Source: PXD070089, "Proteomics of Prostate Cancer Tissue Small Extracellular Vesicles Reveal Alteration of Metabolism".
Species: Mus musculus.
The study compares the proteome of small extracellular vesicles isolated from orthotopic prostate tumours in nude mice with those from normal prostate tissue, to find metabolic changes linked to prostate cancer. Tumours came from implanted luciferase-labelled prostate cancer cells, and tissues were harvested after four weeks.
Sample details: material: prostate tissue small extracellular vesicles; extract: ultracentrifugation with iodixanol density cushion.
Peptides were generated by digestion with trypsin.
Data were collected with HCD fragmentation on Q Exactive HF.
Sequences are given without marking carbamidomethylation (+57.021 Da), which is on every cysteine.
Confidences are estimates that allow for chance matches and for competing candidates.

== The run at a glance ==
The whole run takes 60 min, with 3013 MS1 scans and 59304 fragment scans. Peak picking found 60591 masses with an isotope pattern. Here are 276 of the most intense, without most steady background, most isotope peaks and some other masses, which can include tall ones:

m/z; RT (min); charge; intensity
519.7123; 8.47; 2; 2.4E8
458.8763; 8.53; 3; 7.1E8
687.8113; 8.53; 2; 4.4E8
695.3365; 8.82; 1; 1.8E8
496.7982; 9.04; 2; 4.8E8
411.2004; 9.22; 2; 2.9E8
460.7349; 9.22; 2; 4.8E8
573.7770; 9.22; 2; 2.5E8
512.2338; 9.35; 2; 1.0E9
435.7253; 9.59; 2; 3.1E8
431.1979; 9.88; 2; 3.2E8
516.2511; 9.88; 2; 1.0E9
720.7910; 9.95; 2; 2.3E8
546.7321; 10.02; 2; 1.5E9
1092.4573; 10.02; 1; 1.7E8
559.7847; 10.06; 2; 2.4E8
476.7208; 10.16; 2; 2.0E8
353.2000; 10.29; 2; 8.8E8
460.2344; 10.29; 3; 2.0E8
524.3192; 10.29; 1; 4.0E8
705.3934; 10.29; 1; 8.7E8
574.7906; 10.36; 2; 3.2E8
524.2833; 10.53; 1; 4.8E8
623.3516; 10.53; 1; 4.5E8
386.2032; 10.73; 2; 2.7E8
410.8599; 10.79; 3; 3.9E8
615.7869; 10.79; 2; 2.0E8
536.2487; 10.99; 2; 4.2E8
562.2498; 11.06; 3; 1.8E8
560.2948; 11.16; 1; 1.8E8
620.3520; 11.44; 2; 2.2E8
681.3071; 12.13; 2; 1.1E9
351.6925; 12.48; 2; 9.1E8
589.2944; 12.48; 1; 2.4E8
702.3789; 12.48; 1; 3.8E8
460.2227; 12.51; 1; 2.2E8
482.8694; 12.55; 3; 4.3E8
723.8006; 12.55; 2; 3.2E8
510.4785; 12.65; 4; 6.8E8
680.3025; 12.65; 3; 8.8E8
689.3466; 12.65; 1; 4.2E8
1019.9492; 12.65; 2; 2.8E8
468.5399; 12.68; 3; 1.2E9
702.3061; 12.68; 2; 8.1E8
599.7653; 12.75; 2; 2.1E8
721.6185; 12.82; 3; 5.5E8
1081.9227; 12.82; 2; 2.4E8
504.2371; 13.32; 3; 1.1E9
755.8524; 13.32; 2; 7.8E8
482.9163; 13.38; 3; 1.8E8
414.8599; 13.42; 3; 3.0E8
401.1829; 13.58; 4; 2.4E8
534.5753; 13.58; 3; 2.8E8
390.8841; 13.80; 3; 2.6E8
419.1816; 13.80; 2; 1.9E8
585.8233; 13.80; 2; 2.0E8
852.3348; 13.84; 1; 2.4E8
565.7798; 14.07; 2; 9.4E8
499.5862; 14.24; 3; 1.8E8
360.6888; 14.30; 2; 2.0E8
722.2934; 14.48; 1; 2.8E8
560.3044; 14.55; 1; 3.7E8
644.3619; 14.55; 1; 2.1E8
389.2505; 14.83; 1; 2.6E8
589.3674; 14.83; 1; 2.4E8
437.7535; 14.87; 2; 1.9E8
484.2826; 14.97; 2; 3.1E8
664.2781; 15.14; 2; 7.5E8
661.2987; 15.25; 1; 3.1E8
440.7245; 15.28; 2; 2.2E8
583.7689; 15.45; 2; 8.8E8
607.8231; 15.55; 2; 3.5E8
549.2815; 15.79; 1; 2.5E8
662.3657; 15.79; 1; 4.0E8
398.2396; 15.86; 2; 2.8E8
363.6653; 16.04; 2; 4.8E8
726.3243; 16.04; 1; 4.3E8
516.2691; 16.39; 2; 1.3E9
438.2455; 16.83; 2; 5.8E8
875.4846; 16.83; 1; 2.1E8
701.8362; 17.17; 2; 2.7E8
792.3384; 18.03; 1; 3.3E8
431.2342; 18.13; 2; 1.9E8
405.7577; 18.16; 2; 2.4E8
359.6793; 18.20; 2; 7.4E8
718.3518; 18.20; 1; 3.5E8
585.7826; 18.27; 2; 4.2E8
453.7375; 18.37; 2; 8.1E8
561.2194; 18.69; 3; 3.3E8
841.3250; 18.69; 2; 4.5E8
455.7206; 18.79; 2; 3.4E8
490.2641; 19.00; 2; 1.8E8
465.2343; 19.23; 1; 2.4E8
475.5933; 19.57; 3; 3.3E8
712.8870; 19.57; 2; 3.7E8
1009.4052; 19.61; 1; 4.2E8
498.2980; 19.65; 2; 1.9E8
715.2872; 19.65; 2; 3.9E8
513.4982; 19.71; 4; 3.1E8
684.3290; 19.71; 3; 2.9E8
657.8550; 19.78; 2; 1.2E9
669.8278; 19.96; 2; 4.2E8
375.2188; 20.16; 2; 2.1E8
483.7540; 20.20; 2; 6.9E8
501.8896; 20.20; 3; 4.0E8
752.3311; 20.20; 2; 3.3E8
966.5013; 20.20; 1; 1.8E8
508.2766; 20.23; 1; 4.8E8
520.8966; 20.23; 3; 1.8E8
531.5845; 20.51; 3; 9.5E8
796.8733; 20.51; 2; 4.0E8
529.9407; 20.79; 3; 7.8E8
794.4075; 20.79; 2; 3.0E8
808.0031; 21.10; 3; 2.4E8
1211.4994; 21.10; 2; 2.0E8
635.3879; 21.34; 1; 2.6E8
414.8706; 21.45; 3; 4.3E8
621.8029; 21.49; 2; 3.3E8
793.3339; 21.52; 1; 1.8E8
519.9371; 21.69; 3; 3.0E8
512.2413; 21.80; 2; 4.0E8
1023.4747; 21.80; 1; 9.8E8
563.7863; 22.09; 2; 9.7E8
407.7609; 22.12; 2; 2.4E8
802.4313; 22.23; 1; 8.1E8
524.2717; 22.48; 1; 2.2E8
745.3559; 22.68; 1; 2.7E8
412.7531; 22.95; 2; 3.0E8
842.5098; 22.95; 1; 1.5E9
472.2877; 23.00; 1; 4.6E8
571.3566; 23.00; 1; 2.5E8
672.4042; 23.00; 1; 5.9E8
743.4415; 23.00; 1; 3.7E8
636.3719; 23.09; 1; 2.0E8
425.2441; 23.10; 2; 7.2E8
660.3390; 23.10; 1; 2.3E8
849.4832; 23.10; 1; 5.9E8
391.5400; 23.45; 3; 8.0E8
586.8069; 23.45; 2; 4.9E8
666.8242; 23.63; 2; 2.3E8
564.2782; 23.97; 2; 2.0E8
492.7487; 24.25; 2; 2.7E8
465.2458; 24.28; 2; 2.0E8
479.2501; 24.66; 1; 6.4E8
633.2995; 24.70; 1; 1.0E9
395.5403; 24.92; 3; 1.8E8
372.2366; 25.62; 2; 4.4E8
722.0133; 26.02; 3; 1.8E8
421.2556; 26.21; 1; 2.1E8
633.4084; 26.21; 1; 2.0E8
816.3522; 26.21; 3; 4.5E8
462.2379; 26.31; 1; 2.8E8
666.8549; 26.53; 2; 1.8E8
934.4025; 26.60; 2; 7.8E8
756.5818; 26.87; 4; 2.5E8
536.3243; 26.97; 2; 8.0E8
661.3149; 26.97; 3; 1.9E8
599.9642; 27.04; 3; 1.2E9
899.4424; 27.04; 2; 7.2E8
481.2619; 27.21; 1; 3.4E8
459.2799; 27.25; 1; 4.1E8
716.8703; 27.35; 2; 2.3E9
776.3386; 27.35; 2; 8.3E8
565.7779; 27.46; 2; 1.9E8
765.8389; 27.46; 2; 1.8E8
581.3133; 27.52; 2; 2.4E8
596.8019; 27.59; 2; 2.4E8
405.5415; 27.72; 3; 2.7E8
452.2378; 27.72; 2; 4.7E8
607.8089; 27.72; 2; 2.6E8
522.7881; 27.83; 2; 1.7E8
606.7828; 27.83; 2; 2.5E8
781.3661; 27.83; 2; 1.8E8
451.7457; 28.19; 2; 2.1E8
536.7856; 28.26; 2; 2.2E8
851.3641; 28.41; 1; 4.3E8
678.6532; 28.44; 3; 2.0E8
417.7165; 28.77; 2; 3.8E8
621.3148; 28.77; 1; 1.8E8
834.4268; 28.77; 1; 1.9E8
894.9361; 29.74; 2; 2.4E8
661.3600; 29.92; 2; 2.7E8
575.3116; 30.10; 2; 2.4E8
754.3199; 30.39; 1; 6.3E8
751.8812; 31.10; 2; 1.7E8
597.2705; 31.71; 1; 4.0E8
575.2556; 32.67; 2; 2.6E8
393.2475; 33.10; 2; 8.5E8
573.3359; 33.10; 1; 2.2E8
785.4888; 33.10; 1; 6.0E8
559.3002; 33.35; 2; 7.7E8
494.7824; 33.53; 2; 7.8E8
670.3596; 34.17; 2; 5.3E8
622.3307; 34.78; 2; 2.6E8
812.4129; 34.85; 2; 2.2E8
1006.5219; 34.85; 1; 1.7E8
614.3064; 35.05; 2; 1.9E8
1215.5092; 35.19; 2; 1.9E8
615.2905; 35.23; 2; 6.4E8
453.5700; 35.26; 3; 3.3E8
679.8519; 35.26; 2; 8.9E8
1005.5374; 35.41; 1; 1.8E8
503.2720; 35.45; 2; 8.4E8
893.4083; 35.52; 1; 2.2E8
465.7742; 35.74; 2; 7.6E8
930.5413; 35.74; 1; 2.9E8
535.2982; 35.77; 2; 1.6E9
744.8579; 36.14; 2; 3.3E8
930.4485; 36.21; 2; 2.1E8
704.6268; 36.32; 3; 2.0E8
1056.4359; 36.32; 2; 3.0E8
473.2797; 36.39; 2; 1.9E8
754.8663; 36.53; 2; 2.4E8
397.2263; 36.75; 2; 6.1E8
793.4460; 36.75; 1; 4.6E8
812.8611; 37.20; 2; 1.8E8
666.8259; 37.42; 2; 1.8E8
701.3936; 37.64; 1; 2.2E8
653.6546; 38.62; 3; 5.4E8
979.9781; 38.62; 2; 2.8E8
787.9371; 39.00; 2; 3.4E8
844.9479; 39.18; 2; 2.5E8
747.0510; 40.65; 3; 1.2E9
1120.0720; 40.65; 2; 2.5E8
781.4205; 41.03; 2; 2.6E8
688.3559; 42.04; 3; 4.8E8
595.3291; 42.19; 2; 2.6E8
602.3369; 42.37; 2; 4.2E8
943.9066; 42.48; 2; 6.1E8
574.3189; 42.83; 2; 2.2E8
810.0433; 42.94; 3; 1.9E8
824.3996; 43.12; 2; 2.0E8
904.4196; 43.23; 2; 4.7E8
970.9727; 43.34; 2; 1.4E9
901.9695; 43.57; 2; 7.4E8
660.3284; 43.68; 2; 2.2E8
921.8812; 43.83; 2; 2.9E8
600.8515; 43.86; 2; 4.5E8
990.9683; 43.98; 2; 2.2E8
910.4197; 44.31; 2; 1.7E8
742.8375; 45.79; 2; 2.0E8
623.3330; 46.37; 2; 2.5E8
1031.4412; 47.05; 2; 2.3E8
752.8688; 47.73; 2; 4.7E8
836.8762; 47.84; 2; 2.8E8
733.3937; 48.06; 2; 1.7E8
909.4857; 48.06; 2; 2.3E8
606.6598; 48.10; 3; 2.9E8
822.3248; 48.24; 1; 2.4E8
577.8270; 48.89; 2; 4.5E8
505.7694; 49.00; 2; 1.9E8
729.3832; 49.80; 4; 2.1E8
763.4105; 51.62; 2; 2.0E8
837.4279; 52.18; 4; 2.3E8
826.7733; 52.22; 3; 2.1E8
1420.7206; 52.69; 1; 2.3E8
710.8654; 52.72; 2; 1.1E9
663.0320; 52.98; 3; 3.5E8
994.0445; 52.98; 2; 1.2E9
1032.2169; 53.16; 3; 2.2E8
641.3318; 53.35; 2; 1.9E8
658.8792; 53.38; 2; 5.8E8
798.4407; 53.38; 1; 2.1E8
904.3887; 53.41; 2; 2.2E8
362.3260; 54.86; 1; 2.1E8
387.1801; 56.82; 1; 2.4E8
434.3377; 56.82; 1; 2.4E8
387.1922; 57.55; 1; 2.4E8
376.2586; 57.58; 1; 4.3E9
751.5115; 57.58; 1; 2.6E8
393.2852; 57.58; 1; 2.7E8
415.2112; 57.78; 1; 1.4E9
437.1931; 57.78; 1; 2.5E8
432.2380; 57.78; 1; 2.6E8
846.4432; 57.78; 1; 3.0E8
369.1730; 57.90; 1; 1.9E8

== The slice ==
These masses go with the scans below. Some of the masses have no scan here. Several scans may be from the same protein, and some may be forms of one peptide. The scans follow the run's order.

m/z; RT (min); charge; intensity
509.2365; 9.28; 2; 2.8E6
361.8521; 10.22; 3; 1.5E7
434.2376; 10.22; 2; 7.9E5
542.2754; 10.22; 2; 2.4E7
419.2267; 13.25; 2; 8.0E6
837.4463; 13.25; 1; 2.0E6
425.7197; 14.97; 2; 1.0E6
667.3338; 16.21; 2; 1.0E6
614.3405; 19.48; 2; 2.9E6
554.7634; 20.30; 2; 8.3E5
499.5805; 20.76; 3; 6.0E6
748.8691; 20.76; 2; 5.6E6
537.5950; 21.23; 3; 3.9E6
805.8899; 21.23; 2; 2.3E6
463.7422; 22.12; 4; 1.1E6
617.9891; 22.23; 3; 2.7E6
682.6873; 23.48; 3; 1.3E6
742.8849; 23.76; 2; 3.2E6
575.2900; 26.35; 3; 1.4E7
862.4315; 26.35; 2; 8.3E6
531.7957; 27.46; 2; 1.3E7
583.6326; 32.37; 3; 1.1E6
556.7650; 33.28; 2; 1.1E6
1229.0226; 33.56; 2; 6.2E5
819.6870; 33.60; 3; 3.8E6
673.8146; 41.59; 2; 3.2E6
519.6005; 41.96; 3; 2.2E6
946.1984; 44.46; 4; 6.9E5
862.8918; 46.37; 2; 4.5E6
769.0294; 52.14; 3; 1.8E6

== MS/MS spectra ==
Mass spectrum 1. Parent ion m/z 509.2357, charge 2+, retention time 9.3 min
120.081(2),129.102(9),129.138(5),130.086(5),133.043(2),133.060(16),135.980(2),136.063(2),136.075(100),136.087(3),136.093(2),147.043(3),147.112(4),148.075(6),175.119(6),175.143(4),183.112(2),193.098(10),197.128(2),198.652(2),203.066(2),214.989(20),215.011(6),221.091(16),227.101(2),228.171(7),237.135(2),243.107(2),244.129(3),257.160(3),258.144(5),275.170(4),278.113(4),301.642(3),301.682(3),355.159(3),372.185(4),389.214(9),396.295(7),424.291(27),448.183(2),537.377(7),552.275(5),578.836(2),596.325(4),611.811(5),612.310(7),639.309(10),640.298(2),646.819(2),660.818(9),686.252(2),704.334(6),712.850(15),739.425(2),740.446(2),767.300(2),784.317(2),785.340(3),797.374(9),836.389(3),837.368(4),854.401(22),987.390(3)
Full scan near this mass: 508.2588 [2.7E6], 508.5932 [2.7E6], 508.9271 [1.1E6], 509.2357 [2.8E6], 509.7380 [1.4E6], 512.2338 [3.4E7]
Best candidate: YGGTSYNQK
Conf.: 0.99
Protein: Pterin-mimicking anti-idiotope heavy chain variable region (Q920E8)
Labelled peaks: 129.102 [y1-H2O] | 130.086 [y1-NH3] | 136.075 [Imm-Y] | 147.112 [y1] | 193.098 [a2] | 221.091 [b2] | 243.107 [internal NQ] | 257.160 [y2-H2O] | 258.144 [y2-NH3] | 275.170 [y2] | 278.113 [b3] | 372.185 [y3-NH3] | 389.214 [y3] | 448.183 [b5-H2O] | 552.275 [y4] | 639.309 [y5] | 797.374 [y7] | 836.389 [y8-H2O] | 837.368 [y8-NH3] | 854.401 [y8]

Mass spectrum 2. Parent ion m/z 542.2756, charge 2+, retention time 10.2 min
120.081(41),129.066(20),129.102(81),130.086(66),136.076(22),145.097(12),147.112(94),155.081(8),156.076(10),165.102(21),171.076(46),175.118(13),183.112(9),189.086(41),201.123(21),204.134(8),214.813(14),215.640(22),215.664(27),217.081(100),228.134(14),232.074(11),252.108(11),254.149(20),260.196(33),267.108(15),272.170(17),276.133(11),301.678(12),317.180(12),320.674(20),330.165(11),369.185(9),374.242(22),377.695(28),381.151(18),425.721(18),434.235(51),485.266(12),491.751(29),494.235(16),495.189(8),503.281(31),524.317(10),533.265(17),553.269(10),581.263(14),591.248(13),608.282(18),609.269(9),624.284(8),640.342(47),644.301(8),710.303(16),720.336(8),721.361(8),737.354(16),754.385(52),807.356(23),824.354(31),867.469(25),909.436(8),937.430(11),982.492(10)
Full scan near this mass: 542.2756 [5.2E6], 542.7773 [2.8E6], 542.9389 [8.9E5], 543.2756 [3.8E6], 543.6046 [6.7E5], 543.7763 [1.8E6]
Best candidate: TDLNHENLK
Conf.: 0.99
Protein: Creatine kinase M-type (Ckm, P07310)
Labelled peaks: 129.102 [y1-H2O] | 130.086 [y1-NH3] | 147.112 [y1] | 189.086 [a2] | 217.081 [b2] | 228.134 [internal LN] | 252.108 [internal NH] | 260.196 [y2] | 267.108 [internal HE] | 320.674 [y5++] | 330.165 [b3] | 369.185 [y6-NH3++] | 374.242 [y3] | 377.695 [y6++] | 381.151 [internal NHE] | 425.721 [y7-NH3++] | 434.235 [y7++] | 485.266 [y4-H2O] | 491.751 [y8++] | 494.235 [internal LNHE] | 503.281 [y4] | 533.265 [prec-H2O++] | 553.269 [a5] | 581.263 [b5] | 640.342 [y5] | 710.303 [b6] | 737.354 [y6-NH3] | 754.385 [y6] | 824.354 [b7] | 867.469 [y7] | 909.436 [a8] | 937.430 [b8] | 982.492 [y8]

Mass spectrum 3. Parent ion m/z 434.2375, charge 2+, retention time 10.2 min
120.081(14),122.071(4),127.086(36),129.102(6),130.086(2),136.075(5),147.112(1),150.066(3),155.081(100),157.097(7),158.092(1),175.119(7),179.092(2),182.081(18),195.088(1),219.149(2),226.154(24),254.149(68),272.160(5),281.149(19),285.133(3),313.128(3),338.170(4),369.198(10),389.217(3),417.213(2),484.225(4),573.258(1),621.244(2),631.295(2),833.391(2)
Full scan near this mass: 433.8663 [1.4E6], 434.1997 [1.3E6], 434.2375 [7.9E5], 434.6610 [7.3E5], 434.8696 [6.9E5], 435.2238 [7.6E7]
Best candidate: unidentified

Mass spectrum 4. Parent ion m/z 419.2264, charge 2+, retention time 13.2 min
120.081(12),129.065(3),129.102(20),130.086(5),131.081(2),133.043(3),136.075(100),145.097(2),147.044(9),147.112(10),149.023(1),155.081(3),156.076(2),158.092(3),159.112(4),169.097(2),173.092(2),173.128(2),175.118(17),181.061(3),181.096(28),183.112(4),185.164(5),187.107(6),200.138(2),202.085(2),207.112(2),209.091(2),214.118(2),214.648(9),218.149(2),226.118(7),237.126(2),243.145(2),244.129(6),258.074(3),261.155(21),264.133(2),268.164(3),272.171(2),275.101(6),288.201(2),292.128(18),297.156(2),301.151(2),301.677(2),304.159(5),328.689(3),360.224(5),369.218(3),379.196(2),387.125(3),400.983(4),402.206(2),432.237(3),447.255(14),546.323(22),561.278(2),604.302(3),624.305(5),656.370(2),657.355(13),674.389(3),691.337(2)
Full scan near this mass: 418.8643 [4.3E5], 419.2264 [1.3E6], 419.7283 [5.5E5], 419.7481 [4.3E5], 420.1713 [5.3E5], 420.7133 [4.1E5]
Best candidate: YQVSVNK
Conf.: 0.99
Protein: Fibrinogen beta chain (Fgb, Q8K0E8)
Labelled peaks: 129.102 [y1-H2O] | 130.086 [y1-NH3] | 136.075 [Imm-Y] | 147.112 [y1] | 159.112 [internal VS-CO] | 169.097 [internal VS-H2O] | 187.107 [internal VS] | 214.118 [internal VN] | 243.145 [y2-H2O] | 244.129 [y2-NH3] | 261.155 [y2] | 264.133 [a2] | 275.101 [b2-NH3] | 292.128 [b2] | 301.151 [internal SVN] | 328.689 [y6-H2O++] | 360.224 [y3] | 447.255 [y4] | 546.323 [y5] | 656.370 [y6-H2O] | 657.355 [y6-NH3] | 691.337 [b6]

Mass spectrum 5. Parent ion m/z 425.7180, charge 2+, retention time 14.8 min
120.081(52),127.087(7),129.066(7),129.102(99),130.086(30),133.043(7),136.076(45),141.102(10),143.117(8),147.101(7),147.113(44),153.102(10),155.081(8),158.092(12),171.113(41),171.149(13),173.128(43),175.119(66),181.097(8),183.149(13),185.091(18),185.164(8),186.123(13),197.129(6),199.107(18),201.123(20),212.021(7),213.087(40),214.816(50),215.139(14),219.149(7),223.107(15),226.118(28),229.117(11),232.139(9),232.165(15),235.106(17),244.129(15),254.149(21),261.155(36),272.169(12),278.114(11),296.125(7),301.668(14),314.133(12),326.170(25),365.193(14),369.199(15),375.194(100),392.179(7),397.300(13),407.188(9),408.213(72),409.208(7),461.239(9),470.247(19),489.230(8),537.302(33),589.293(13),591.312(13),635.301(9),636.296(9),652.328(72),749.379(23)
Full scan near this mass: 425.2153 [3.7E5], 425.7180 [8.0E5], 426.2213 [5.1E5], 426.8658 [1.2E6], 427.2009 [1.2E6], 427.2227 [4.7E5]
Best candidate: TPDLYNK
Conf.: 0.99
Protein: Creatine kinase M-type (Ckm, P07310)
Labelled peaks: 129.102 [y1-H2O] | 130.086 [y1-NH3] | 136.076 [Imm-Y] | 147.113 [y1] | 171.113 [a2] | 181.097 [b2-H2O] | 199.107 [b2] | 244.129 [y2-NH3] | 261.155 [y2] | 296.125 [b3-H2O] | 314.133 [b3] | 326.170 [internal PDL] | 375.194 [y6++] | 392.179 [internal DLY] | 407.188 [y3-NH3] | 409.208 [b4-H2O] | 489.230 [internal PDLY] | 537.302 [y4] | 635.301 [y5-NH3] | 652.328 [y5] | 749.379 [y6]

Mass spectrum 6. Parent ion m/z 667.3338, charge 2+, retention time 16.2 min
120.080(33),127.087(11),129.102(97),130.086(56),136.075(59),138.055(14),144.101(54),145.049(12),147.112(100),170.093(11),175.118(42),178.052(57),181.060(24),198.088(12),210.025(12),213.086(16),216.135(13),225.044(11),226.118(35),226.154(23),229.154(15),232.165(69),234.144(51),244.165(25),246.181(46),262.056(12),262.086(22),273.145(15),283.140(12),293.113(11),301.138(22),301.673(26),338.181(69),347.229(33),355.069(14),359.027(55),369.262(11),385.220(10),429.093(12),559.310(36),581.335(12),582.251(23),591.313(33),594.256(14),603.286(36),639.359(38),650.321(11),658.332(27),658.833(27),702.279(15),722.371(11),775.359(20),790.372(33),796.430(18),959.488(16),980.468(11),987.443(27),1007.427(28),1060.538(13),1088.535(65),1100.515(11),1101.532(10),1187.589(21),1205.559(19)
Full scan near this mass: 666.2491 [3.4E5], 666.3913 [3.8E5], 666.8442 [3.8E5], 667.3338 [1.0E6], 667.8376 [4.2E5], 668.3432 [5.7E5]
Best candidate: KPQEEYPDLSK
Conf.: 0.99
Protein: Creatine kinase M-type (Ckm, P07310)
Labelled peaks: 129.102 [y1-H2O] | 130.086 [y1-NH3] | 136.075 [Imm-Y] | 147.112 [y1] | 216.135 [y2-H2O] | 226.154 [b2] | 234.144 [y2] | 347.229 [y3] | 559.310 [y5] | 603.286 [y10++] | 658.332 [prec-H2O++] | 658.833 [prec-NH3++] | 722.371 [y6] | 775.359 [b6] | 980.468 [y8] | 987.443 [b8] | 1100.515 [b9] | 1205.559 [y10]

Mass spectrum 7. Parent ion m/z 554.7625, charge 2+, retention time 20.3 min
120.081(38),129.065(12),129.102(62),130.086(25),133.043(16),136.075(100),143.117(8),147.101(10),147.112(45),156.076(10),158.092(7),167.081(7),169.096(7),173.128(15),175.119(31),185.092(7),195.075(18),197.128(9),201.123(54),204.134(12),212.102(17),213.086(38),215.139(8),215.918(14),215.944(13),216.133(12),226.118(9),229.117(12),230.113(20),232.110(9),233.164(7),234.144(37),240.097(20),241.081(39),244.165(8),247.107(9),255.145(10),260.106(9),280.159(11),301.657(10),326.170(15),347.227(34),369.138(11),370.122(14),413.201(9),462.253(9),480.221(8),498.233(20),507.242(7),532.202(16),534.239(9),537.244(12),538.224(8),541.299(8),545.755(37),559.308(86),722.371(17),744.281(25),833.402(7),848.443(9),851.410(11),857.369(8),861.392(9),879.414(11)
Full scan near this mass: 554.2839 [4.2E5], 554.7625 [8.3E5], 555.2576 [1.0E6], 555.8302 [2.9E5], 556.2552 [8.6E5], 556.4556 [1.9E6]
Relative to scan 6, the neutral mass is about 225.14 Da lighter. Recurring here: that scan's y1, y2, y3, y5 and y6.
Best candidate: QEEYPDLSK
Conf.: 0.99
Protein: Creatine kinase M-type (Ckm, P07310)
Labelled peaks: 129.102 [y1-H2O] | 130.086 [y1-NH3] | 136.075 [Imm-Y] | 147.112 [y1] | 173.128 [internal LS-CO] | 185.092 [internal PD-CO] | 201.123 [internal LS] | 213.086 [internal PD] | 216.133 [y2-H2O] | 229.117 [internal DL] | 230.113 [a2] | 234.144 [y2] | 240.097 [b2-H2O] | 241.081 [b2-NH3] | 280.159 [y5++] | 326.170 [internal PDL] | 347.227 [y3] | 369.138 [b3-H2O] | 370.122 [b3-NH3] | 413.201 [internal PDLS] | 462.253 [y4] | 532.202 [b4-H2O] | 541.299 [y5-H2O] | 545.755 [prec-H2O++] | 559.308 [y5] | 722.371 [y6] | 744.281 [b6-H2O] | 833.402 [y7-H2O] | 851.410 [y7] | 857.369 [b7-H2O]

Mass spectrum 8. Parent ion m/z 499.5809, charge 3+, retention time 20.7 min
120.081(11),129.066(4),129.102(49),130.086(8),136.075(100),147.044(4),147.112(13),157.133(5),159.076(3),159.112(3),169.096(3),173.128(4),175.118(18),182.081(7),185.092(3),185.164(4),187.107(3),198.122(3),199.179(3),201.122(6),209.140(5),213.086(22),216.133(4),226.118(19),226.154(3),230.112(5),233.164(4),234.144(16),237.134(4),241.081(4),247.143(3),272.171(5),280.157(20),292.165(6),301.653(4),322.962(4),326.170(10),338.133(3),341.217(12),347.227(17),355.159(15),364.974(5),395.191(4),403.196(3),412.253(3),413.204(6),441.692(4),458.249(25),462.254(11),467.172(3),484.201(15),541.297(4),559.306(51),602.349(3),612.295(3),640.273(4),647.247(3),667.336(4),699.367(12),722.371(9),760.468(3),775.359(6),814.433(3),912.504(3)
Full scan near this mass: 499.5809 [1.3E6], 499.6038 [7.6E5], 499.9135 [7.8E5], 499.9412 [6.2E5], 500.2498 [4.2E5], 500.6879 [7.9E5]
Against scan 6, this peptide measures about 163.07 Da heavier. Shared peaks include that scan's y1, y2, y3, y5 and y6.
Best candidate: YKPQEEYPDLSK
Conf.: 0.99
Protein: Creatine kinase M-type (Ckm, P07310)
Labelled peaks: 129.102 [y1-H2O] | 130.086 [y1-NH3] | 136.075 [Imm-Y] | 147.112 [y1] | 173.128 [internal LS-CO] | 185.092 [internal PD-CO] | 198.122 [internal PQ-CO] | 201.122 [internal LS] | 213.086 [internal PD] | 216.133 [y2-H2O] | 226.118 [internal PQ] | 226.154 [internal KP] | 234.144 [y2] | 280.157 [y5++] | 292.165 [b2] | 326.170 [internal PDL] | 347.227 [y3] | 355.159 [internal PQE] | 413.204 [internal PDLS] | 462.254 [y4] | 484.201 [internal PQEE] | 541.297 [y5-H2O] | 559.306 [y5] | 667.336 [y11++] | 722.371 [y6] | 775.359 [b6]

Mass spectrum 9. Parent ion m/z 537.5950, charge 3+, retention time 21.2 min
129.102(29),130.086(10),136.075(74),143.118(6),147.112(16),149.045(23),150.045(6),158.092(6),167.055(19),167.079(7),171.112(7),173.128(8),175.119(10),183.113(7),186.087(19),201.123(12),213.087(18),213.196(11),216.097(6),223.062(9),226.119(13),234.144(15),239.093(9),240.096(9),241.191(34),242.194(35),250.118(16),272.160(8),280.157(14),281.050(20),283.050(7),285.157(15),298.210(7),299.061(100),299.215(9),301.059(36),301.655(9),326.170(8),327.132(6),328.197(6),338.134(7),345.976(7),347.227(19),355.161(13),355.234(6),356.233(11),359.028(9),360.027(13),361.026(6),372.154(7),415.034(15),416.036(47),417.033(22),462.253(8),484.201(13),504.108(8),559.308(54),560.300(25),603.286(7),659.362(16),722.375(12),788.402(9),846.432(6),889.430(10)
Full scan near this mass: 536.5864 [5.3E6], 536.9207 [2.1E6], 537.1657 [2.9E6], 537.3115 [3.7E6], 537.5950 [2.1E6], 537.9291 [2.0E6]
Relative to scan 8, this peptide measures about 114.04 Da heavier. Recurring here: scan 8's y1, y2, y3, y4, y5, y5++ and y6.
Best candidate: NYKPQEEYPDLSK
Conf.: 0.99
Protein: Creatine kinase M-type (Ckm, P07310)
Labelled peaks: 129.102 [y1-H2O] | 130.086 [y1-NH3] | 136.075 [Imm-Y] | 147.112 [y1] | 234.144 [y2] | 250.118 [a2] | 280.157 [y5++] | 326.170 [internal PDL] | 347.227 [y3] | 355.161 [internal PQE] | 462.253 [y4] | 484.201 [internal PQEE] | 559.308 [y5] | 603.286 [y10++] | 722.375 [y6]

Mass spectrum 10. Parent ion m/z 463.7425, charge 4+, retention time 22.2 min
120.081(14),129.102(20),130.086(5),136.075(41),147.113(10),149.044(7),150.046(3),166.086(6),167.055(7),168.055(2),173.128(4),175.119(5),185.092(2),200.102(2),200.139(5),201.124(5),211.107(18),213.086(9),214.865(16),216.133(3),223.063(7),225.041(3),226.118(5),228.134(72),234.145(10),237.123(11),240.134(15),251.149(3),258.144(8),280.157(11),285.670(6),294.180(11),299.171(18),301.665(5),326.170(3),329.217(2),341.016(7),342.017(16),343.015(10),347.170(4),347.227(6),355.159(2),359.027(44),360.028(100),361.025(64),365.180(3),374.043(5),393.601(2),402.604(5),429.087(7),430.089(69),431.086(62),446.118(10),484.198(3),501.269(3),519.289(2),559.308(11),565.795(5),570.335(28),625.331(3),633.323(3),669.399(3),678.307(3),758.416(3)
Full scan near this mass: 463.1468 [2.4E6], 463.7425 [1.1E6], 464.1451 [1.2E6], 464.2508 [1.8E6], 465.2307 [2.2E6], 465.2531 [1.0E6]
Best candidate: no peptide assigned

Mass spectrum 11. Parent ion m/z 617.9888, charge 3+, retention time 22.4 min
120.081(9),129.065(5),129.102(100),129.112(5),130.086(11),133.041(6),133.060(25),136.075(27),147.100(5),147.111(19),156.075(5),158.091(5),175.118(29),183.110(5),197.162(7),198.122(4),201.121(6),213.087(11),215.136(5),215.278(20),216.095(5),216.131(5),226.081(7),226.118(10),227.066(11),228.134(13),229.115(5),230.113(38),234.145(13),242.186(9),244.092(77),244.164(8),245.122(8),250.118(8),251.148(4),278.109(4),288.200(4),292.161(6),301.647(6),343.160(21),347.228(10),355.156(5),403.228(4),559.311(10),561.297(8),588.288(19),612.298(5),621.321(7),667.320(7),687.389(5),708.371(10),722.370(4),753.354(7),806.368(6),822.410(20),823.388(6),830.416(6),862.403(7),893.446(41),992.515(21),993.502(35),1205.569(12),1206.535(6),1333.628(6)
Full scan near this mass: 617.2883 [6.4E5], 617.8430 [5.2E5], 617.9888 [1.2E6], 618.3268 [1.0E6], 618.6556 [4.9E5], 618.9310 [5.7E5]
Relative to scan 9, the neutral mass is about 241.18 Da heavier. The peaks in common include scan 9's y1, y2, y3, y5 and y6.
Best candidate: KLNYKPQEEYPDLSK
Conf.: 0.99
Protein: Creatine kinase M-type (Ckm, P07310)
Labelled peaks: 129.102 [y1-H2O] | 130.086 [y1-NH3] | 136.075 [Imm-Y] | 147.111 [y1] | 216.131 [y2-H2O] | 234.145 [y2] | 242.186 [b2] | 251.148 [b4-H2O++] | 347.228 [y3] | 559.311 [y5] | 722.370 [y6] | 753.354 [b12++] | 1205.569 [y10]

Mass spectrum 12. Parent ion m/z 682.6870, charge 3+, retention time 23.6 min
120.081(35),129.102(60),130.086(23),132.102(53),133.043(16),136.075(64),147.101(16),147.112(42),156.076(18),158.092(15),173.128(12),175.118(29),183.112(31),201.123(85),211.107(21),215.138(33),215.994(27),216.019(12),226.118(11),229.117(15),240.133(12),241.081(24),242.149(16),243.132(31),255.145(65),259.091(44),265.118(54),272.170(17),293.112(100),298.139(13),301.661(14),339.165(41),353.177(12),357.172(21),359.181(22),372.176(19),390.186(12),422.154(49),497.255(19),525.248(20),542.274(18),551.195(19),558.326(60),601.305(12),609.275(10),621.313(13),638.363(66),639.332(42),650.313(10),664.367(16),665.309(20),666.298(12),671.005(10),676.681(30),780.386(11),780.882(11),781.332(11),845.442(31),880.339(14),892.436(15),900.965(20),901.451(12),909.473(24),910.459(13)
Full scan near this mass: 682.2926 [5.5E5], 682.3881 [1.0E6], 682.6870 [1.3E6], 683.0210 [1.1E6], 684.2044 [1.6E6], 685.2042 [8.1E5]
Best candidate: EVQLQQSGPELEKPGASVK and a sodium ion in place of a proton (+21.982 Da), position not fixed by the fragments
Conf.: 0.40
Protein: Pterin-mimicking anti-idiotope heavy chain variable region (Q920E8), if the peptide is right
Labelled peaks: 129.102 [y1-H2O] | 130.086 [y1-NH3] | 147.112 [y1] | 201.123 [a2] | 211.107 [b2-H2O] | 226.118 [internal PGA] | 229.117 [b2] | 339.165 [b3-H2O] | 357.172 [b3] | 558.326 [y6] | 676.681 [prec-H2O+++] | 780.386 [y15-NH3++] | 780.882 [y15-NH3++ M+1] | 845.442 [y16++] | 892.436 [b17-NH3++] | 900.965 [y17-NH3++] | 909.473 [y17++]

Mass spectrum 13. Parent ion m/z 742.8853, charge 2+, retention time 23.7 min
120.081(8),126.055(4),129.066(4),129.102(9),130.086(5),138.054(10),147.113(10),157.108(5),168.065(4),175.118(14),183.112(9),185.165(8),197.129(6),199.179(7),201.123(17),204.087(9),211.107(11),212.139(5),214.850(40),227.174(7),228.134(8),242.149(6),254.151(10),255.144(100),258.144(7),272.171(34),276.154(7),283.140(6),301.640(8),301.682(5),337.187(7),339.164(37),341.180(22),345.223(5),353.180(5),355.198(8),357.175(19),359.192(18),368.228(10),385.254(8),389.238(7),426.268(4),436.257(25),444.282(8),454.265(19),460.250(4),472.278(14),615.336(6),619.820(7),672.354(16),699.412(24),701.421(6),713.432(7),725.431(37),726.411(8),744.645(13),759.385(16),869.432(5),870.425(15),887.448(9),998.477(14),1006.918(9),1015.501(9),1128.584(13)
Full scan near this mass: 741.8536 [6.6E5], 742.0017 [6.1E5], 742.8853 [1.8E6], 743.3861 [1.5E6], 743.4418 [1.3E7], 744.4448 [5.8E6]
Best candidate: EVQLQQSGPELEK
Conf.: 0.99
Protein: Pterin-mimicking anti-idiotope heavy chain variable region (Q920E8)
Labelled peaks: 129.102 [y1-H2O] | 130.086 [y1-NH3] | 147.113 [y1] | 201.123 [a2] | 211.107 [b2-H2O] | 258.144 [y2-H2O] | 276.154 [y2] | 339.164 [b3-H2O] | 357.175 [b3] | 389.238 [y3] | 615.336 [y5] | 619.820 [y11-H2O++] | 672.354 [y6] | 759.385 [y7] | 869.432 [y8-H2O] | 870.425 [b8] | 887.448 [y8] | 998.477 [y9-NH3] | 1015.501 [y9] | 1128.584 [y10]

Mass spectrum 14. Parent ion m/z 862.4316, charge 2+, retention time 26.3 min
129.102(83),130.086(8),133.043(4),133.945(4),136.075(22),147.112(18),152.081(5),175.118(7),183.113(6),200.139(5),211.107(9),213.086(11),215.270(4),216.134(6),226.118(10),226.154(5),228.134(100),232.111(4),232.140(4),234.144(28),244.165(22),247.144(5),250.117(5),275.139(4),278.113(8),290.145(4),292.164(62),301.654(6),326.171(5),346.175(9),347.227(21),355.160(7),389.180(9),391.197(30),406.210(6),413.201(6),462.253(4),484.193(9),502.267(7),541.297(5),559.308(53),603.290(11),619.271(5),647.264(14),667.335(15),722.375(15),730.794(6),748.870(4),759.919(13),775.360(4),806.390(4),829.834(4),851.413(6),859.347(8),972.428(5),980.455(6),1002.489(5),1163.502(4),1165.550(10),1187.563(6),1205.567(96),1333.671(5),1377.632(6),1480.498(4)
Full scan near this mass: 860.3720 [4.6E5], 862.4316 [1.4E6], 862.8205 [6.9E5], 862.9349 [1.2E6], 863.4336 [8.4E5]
Relative to scan 9, this peptide measures about 113.09 Da heavier. The peaks in common include scan 9's y1, y2, y3, y4, y5, y6 and y10++.
Best candidate: LNYKPQEEYPDLSK
Conf.: 0.99
Protein: Creatine kinase M-type (Ckm, P07310)
Labelled peaks: 129.102 [y1-H2O] | 130.086 [y1-NH3] | 136.075 [Imm-Y] | 147.112 [y1] | 200.139 [a2] | 211.107 [b2-NH3] | 213.086 [internal PD] | 216.134 [y2-H2O] | 226.118 [internal PQ] | 226.154 [internal KP] | 228.134 [b2] | 234.144 [y2] | 250.117 [internal NY-CO] | 278.113 [internal NY] | 292.164 [internal YK] | 326.171 [internal PDL] | 347.227 [y3] | 355.160 [internal PQE] | 391.197 [b3] | 406.210 [internal NYK] | 413.201 [internal PDLS] | 462.253 [y4] | 502.267 [b4-NH3] | 541.297 [y5-H2O] | 559.308 [y5] | 603.290 [y10++] | 647.264 [internal PQEEY] | 667.335 [y11++] | 722.375 [y6] | 748.870 [y12++] | 851.413 [y7] | 980.455 [y8] | 1002.489 [b8] | 1165.550 [b9] | 1187.563 [y10-H2O] | 1205.567 [y10] | 1333.671 [y11] | 1377.632 [b11]

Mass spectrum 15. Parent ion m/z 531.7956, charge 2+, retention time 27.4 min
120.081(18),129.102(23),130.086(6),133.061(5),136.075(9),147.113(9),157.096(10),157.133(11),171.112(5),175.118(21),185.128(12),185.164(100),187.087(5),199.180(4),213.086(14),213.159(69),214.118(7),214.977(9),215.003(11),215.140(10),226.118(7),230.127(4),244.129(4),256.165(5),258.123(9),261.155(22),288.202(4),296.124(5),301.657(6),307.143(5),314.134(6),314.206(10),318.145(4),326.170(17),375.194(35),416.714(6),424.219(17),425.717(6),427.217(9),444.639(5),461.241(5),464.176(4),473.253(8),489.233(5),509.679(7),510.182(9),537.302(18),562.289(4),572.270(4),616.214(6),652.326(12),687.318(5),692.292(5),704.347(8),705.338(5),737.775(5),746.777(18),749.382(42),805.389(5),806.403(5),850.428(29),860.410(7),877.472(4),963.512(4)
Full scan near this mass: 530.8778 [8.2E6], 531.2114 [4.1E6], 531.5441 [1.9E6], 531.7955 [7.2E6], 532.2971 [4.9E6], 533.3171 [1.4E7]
Against scan 5, this peptide measures about 212.16 Da heavier. Shared peaks include that scan's y1, y2, y4, y5, y6 and y6++.
Best candidate: VLTPDLYNK
Conf.: 0.99
Protein: Creatine kinase M-type (Ckm, P07310)
Labelled peaks: 129.102 [y1-H2O] | 130.086 [y1-NH3] | 136.075 [Imm-Y] | 147.113 [y1] | 185.164 [a2] | 213.086 [internal PD] | 213.159 [b2] | 215.140 [internal LT] | 244.129 [y2-NH3] | 261.155 [y2] | 296.124 [internal TPD-H2O] | 314.134 [internal TPD] | 314.206 [b3] | 326.170 [internal PDL] | 375.194 [y6++] | 416.714 [y7-H2O++] | 424.219 [y3] | 425.717 [y7++] | 427.217 [internal LTPD] | 473.253 [y8-H2O++] | 489.233 [internal PDLY] | 537.302 [y4] | 652.326 [y5] | 749.382 [y6] | 850.428 [y7] | 963.512 [y8]

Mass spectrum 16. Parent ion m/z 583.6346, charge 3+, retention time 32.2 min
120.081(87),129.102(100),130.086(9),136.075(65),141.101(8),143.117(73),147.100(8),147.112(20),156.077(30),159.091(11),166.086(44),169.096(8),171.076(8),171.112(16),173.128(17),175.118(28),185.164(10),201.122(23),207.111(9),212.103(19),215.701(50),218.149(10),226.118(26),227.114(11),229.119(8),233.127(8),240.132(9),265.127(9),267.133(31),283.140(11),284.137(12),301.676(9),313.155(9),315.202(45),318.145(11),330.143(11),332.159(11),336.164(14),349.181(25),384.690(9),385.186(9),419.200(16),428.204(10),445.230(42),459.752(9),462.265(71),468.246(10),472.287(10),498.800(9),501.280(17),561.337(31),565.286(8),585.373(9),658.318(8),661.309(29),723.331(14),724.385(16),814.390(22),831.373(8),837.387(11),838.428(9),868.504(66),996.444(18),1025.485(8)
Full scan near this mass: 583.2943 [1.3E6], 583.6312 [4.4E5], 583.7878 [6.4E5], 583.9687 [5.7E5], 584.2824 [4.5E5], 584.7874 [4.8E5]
Best candidate: LKGGDDLDPNYVLSSR
Conf.: 0.90
Protein: Creatine kinase M-type (Ckm, P07310)
Labelled peaks: 136.075 [Imm-Y] | 141.101 [b3-H2O++] | 175.118 [y1] | 332.159 [y3-NH3] | 349.181 [y3] | 462.265 [y4] | 468.246 [y8++] | 561.337 [y5] | 814.390 [b8] | 838.428 [y7] | 1025.485 [b10]

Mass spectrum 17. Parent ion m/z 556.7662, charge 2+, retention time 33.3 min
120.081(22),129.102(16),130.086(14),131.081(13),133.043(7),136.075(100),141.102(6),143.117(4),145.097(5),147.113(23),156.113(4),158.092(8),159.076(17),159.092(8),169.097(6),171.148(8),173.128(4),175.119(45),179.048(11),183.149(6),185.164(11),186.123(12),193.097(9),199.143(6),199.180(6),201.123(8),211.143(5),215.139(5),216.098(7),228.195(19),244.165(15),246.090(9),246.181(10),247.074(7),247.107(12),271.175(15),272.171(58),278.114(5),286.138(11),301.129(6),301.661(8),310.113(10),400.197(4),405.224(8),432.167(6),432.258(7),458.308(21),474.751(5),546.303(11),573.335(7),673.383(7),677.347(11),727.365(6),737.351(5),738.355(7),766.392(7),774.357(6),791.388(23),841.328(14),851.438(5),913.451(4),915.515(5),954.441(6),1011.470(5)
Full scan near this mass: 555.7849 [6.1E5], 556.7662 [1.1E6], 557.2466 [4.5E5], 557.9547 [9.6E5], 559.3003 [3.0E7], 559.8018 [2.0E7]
Best candidate: TGYNMNWVK
Conf.: 0.99
Protein: Pterin-mimicking anti-idiotope heavy chain variable region (Q920E8)
Labelled peaks: 129.102 [y1-H2O] | 130.086 [y1-NH3] | 131.081 [a2] | 136.075 [Imm-Y] | 147.113 [y1] | 159.076 [b2] | 159.092 [Imm-W] | 246.181 [y2] | 400.197 [internal NWV] | 432.167 [internal MNW] | 432.258 [y3] | 546.303 [y4] | 677.347 [y5] | 774.357 [y6-NH3] | 791.388 [y6] | 954.441 [y7] | 1011.470 [y8]

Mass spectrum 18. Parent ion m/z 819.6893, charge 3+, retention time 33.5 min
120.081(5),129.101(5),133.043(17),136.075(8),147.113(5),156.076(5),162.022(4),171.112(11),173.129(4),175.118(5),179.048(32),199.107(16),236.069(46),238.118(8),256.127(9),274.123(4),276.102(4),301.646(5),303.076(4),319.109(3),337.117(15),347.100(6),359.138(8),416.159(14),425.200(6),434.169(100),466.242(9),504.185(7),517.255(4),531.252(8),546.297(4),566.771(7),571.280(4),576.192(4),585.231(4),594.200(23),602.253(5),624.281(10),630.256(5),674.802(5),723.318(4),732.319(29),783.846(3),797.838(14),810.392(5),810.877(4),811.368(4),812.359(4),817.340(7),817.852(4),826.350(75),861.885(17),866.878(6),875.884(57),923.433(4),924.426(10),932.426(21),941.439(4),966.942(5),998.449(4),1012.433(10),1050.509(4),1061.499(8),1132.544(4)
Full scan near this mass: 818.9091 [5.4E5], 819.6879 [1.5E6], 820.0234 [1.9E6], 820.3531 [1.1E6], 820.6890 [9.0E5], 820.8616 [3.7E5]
Best candidate: RPPDAGGCLHADTDMGVLCPTGC
Conf.: 0.99
Protein: Fibrinogen beta chain (Fgb, Q8K0E8)
Labelled peaks: 133.043 [Imm-C(cam)] | 171.112 [internal PT-CO] | 179.048 [y1] | 199.107 [internal PT] | 236.069 [y2] | 238.118 [internal PTG-H2O] | 256.127 [internal PTG] | 274.123 [internal CL] | 319.109 [y3-H2O] | 337.117 [y3] | 359.138 [internal CPT] | 416.159 [y4-H2O] | 434.169 [y4] | 466.242 [b4] | 531.252 [b10++] | 566.771 [b11++] | 576.192 [y5-H2O] | 594.200 [y5] | 624.281 [b12++] | 674.802 [b13++] | 723.318 [b14-H2O++] | 732.319 [b14++] | 797.838 [b15++] | 817.340 [b16-H2O++] | 826.350 [b16++] | 866.878 [b17-H2O++] | 875.884 [b17++] | 924.426 [b9] | 932.426 [b18++] | 1012.433 [b19++] | 1061.499 [b10]

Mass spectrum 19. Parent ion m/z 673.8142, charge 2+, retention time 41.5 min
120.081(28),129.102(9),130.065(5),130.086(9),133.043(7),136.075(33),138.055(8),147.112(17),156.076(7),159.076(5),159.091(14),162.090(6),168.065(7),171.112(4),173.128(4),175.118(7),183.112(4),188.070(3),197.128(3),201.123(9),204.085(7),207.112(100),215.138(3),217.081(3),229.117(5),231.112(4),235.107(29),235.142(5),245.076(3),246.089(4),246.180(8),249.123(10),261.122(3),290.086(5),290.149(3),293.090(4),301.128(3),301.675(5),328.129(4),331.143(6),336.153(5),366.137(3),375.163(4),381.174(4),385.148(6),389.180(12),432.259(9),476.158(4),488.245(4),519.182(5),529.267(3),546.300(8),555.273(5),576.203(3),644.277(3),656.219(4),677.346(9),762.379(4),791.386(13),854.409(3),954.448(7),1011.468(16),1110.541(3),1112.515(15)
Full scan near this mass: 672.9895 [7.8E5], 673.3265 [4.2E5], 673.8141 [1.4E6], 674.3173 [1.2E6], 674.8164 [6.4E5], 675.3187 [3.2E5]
Relative to scan 17, the neutral mass is about 234.10 Da heavier. Recurring here: scan 17's y1, y2, y3, y4, y5, y6, y7 and y8.
Best candidate: SFTGYNMNWVK
Conf.: 0.99
Protein: Pterin-mimicking anti-idiotope heavy chain variable region (Q920E8)
Labelled peaks: 120.081 [Imm-F] | 129.102 [y1-H2O] | 130.086 [y1-NH3] | 136.075 [Imm-Y] | 147.112 [y1] | 159.076 [internal TG] | 159.091 [Imm-W] | 207.112 [a2] | 231.112 [internal FT-H2O] | 235.107 [b2] | 246.089 [internal NM] | 246.180 [y2] | 249.123 [internal FT] | 301.128 [internal NW] | 336.153 [b3] | 375.163 [b4-H2O] | 432.259 [y3] | 546.300 [y4] | 677.346 [y5] | 791.386 [y6] | 954.448 [y7] | 1011.468 [y8] | 1112.515 [y9]

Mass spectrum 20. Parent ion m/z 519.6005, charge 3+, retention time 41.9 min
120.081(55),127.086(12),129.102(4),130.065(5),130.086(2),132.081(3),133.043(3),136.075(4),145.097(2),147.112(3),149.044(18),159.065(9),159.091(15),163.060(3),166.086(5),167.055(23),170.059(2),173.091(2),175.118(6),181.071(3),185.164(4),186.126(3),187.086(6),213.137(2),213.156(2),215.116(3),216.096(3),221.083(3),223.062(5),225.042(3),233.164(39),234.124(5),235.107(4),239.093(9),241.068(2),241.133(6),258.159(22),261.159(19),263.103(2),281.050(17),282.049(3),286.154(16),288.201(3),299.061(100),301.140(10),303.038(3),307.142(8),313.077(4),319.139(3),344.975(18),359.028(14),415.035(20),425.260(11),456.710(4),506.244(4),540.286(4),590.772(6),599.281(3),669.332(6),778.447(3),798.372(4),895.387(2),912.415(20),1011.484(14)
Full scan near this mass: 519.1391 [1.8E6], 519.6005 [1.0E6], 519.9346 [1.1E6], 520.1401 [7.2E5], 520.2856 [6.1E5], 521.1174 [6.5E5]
Best candidate: FLVWVNEEDHLR
Conf.: 0.99
Protein: Creatine kinase M-type (Ckm, P07310)
Labelled peaks: 120.081 [Imm-F] | 159.091 [Imm-W] | 175.118 [y1] | 213.137 [y3++] | 233.164 [a2] | 261.159 [b2] | 288.201 [y2] | 425.260 [y3] | 456.710 [y7++] | 506.244 [y8++] | 540.286 [y4] | 590.772 [y9-NH3++] | 599.281 [y9++] | 669.332 [y5] | 798.372 [y6] | 895.387 [y7-NH3] | 912.415 [y7] | 1011.484 [y8]

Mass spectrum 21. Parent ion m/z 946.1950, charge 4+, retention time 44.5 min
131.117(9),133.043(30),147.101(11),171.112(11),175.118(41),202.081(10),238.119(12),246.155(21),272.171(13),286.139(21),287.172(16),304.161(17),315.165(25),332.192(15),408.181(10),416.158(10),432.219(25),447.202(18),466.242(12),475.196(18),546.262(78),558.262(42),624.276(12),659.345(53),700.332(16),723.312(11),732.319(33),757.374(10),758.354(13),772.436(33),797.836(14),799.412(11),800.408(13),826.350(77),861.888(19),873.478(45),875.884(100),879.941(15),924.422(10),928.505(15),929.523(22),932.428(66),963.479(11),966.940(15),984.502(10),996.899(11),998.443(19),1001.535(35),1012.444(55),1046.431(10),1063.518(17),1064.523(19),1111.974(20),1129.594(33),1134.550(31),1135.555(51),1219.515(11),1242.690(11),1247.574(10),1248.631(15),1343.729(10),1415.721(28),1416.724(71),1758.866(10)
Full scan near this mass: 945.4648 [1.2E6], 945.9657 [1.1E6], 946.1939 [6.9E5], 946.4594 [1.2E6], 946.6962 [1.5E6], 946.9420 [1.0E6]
Relative to scan 18, this peptide measures about 1324.70 Da heavier. Shared peaks include that scan's b4, b12++, b14++, b15++, b16++, b17++, b18++ and b19++. Shifted by that mass: scan 18's y4 to 1758.866 (y15 here).
Best candidate: RPPDAGGCLHADTDMGVLCPTGCTLQQTLLNQER
Conf.: 0.99
Protein: Fibrinogen beta chain (Fgb, Q8K0E8)
Labelled peaks: 133.043 [Imm-C(cam)] | 175.118 [y1] | 304.161 [y2] | 416.158 [internal CPTG] | 432.219 [y3] | 466.242 [b4] | 546.262 [y4] | 624.276 [b12++] | 659.345 [y5] | 723.312 [b14-H2O++] | 732.319 [b14++] | 772.436 [y6] | 797.836 [b15++] | 826.350 [b16++] | 873.478 [y7] | 875.884 [b17++] | 879.941 [y15++] | 932.428 [b18++] | 984.502 [y8-NH3] | 1001.535 [y8] | 1012.444 [b19++] | 1129.594 [y9] | 1343.729 [y11] | 1758.866 [y15]

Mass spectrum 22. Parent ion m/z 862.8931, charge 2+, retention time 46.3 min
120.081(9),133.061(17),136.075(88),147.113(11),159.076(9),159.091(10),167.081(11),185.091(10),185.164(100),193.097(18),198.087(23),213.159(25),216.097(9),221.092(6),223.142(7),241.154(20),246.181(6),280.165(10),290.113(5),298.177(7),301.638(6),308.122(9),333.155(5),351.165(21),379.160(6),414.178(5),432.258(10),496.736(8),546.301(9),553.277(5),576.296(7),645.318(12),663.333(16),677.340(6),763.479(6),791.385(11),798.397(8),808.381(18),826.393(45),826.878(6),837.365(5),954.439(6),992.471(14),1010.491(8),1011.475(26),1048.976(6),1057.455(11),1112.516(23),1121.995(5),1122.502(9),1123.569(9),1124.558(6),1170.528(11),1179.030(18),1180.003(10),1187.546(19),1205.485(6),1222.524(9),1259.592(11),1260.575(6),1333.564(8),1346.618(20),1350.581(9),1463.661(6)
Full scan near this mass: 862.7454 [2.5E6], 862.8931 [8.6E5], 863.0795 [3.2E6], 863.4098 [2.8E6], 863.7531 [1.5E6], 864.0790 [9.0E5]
Relative to scan 19, the neutral mass is about 378.16 Da heavier. The peaks in common include scan 19's y2, y3, y4, y5, y6, y7, y8 and y9.
Best candidate: ASGYSFTGYNMNWVK
Conf.: 0.99
Protein: Pterin-mimicking anti-idiotope heavy chain variable region (Q920E8)
Labelled peaks: 120.081 [Imm-F] | 136.075 [Imm-Y] | 147.113 [y1] | 159.076 [b2] | 159.091 [Imm-W] | 198.087 [b3-H2O] | 216.097 [b3] | 246.181 [y2] | 290.113 [internal SGY-H2O] | 308.122 [internal SGY] | 351.165 [a4] | 379.160 [b4] | 432.258 [y3] | 546.301 [y4] | 677.340 [y5] | 791.385 [y6] | 954.439 [y7] | 1011.475 [y8] | 1112.516 [y9] | 1259.592 [y10] | 1346.618 [y11]

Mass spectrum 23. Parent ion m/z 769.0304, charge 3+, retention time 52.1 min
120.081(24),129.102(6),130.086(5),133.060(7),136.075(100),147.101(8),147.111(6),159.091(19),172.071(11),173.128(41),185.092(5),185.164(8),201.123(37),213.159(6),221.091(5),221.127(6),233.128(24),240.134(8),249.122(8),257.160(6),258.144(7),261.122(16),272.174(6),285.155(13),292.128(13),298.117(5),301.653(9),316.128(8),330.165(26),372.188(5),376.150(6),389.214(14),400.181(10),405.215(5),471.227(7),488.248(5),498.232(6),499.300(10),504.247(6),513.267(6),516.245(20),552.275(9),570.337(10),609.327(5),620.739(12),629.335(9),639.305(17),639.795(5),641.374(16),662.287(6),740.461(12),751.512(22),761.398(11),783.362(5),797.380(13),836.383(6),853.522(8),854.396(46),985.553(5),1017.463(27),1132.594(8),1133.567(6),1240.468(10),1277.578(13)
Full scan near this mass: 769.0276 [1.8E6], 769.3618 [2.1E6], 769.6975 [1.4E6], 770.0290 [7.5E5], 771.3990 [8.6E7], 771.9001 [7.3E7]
Compared with scan 1, the neutral mass is about 1287.61 Da heavier. Recurring here: that scan's y1, y3, y4, y5, y7 and y8.
Best candidate: SLEWIGNIDPYYGGTSYNQK
Conf.: 0.99
Protein: Pterin-mimicking anti-idiotope heavy chain variable region (Q920E8)
Labelled peaks: 129.102 [y1-H2O] | 130.086 [y1-NH3] | 136.075 [Imm-Y] | 147.111 [y1] | 159.091 [Imm-W] | 172.071 [internal GN] | 173.128 [a2] | 201.123 [b2] | 221.091 [internal YG] | 233.128 [internal PY-CO] | 257.160 [y2-H2O] | 258.144 [y2-NH3] | 261.122 [internal PY] | 285.155 [internal IGN] | 298.117 [internal EW-H2O] | 316.128 [internal EW] | 330.165 [b3] | 372.188 [y3-NH3] | 376.150 [internal DPY] | 389.214 [y3] | 400.181 [internal GNID] | 488.248 [a4] | 498.232 [b4-H2O] | 516.245 [b4] | 552.275 [y4] | 629.335 [b5] | 639.305 [y5] | 783.362 [b7-NH3] | 797.380 [y7] | 836.383 [y8-H2O] | 854.396 [y8] | 1017.463 [y9] | 1277.578 [y11]

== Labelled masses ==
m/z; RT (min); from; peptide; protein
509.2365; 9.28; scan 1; YGGTSYNQK; Pterin-mimicking anti-idiotope heavy chain variable region (Q920E8)
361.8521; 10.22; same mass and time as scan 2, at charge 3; TDLNHENLK; Ckm
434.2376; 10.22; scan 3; no label; -
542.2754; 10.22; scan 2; TDLNHENLK; Ckm
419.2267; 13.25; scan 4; YQVSVNK; Fgb
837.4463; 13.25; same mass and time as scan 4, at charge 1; YQVSVNK; Fgb
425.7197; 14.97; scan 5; TPDLYNK; Ckm
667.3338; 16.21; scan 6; KPQEEYPDLSK; Ckm
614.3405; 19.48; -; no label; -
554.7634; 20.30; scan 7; QEEYPDLSK; Ckm
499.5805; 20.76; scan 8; YKPQEEYPDLSK; Ckm
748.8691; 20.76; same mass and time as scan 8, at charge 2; YKPQEEYPDLSK; Ckm
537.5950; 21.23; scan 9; NYKPQEEYPDLSK; Ckm
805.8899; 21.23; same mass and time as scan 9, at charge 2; NYKPQEEYPDLSK; Ckm
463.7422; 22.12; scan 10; no label; -
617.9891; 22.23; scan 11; KLNYKPQEEYPDLSK; Ckm
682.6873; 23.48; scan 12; EVQLQQSGPELEKPGASVK, carrying a sodium ion in place of a proton (+21.982 Da) at an undetermined site (only a guess); Pterin-mimicking anti-idiotope heavy chain variable region (Q920E8), if the peptide is right
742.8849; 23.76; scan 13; EVQLQQSGPELEK; Pterin-mimicking anti-idiotope heavy chain variable region (Q920E8)
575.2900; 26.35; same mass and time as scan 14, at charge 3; LNYKPQEEYPDLSK; Ckm
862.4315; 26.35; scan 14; LNYKPQEEYPDLSK; Ckm
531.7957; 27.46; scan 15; VLTPDLYNK; Ckm
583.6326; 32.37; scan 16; LKGGDDLDPNYVLSSR; Ckm
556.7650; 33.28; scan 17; TGYNMNWVK; Pterin-mimicking anti-idiotope heavy chain variable region (Q920E8)
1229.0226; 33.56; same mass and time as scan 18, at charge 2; RPPDAGGCLHADTDMGVLCPTGC; Fgb
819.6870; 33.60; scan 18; RPPDAGGCLHADTDMGVLCPTGC; Fgb
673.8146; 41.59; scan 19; SFTGYNMNWVK; Pterin-mimicking anti-idiotope heavy chain variable region (Q920E8)
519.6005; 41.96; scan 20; FLVWVNEEDHLR; Ckm
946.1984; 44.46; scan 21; RPPDAGGCLHADTDMGVLCPTGCTLQQTLLNQER; Fgb
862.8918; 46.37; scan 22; ASGYSFTGYNMNWVK; Pterin-mimicking anti-idiotope heavy chain variable region (Q920E8)
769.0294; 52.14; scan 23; SLEWIGNIDPYYGGTSYNQK; Pterin-mimicking anti-idiotope heavy chain variable region (Q920E8)

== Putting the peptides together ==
- Scans 1, 13, 17, 19, 22 and 23: 6 peptides of Pterin-mimicking anti-idiotope heavy chain variable region (Q920E8). These scans cover residues 1-13, 24-38 and 44-63 of its 120 residues. Scan 12 may belong here too.
- Scans 2, 5, 6, 7, 8, 9, 11, 14, 15, 16 and 20: 11 peptides of Creatine kinase M-type (Ckm, P07310). These scans cover residues 11-25, 33-41, 108-130 and 225-236 of its 381 residues.
- Scans 4, 18 and 21: 3 peptides of Fibrinogen beta chain (Fgb, Q8K0E8). These scans cover residues 78-111 and 358-364 of its 481 residues.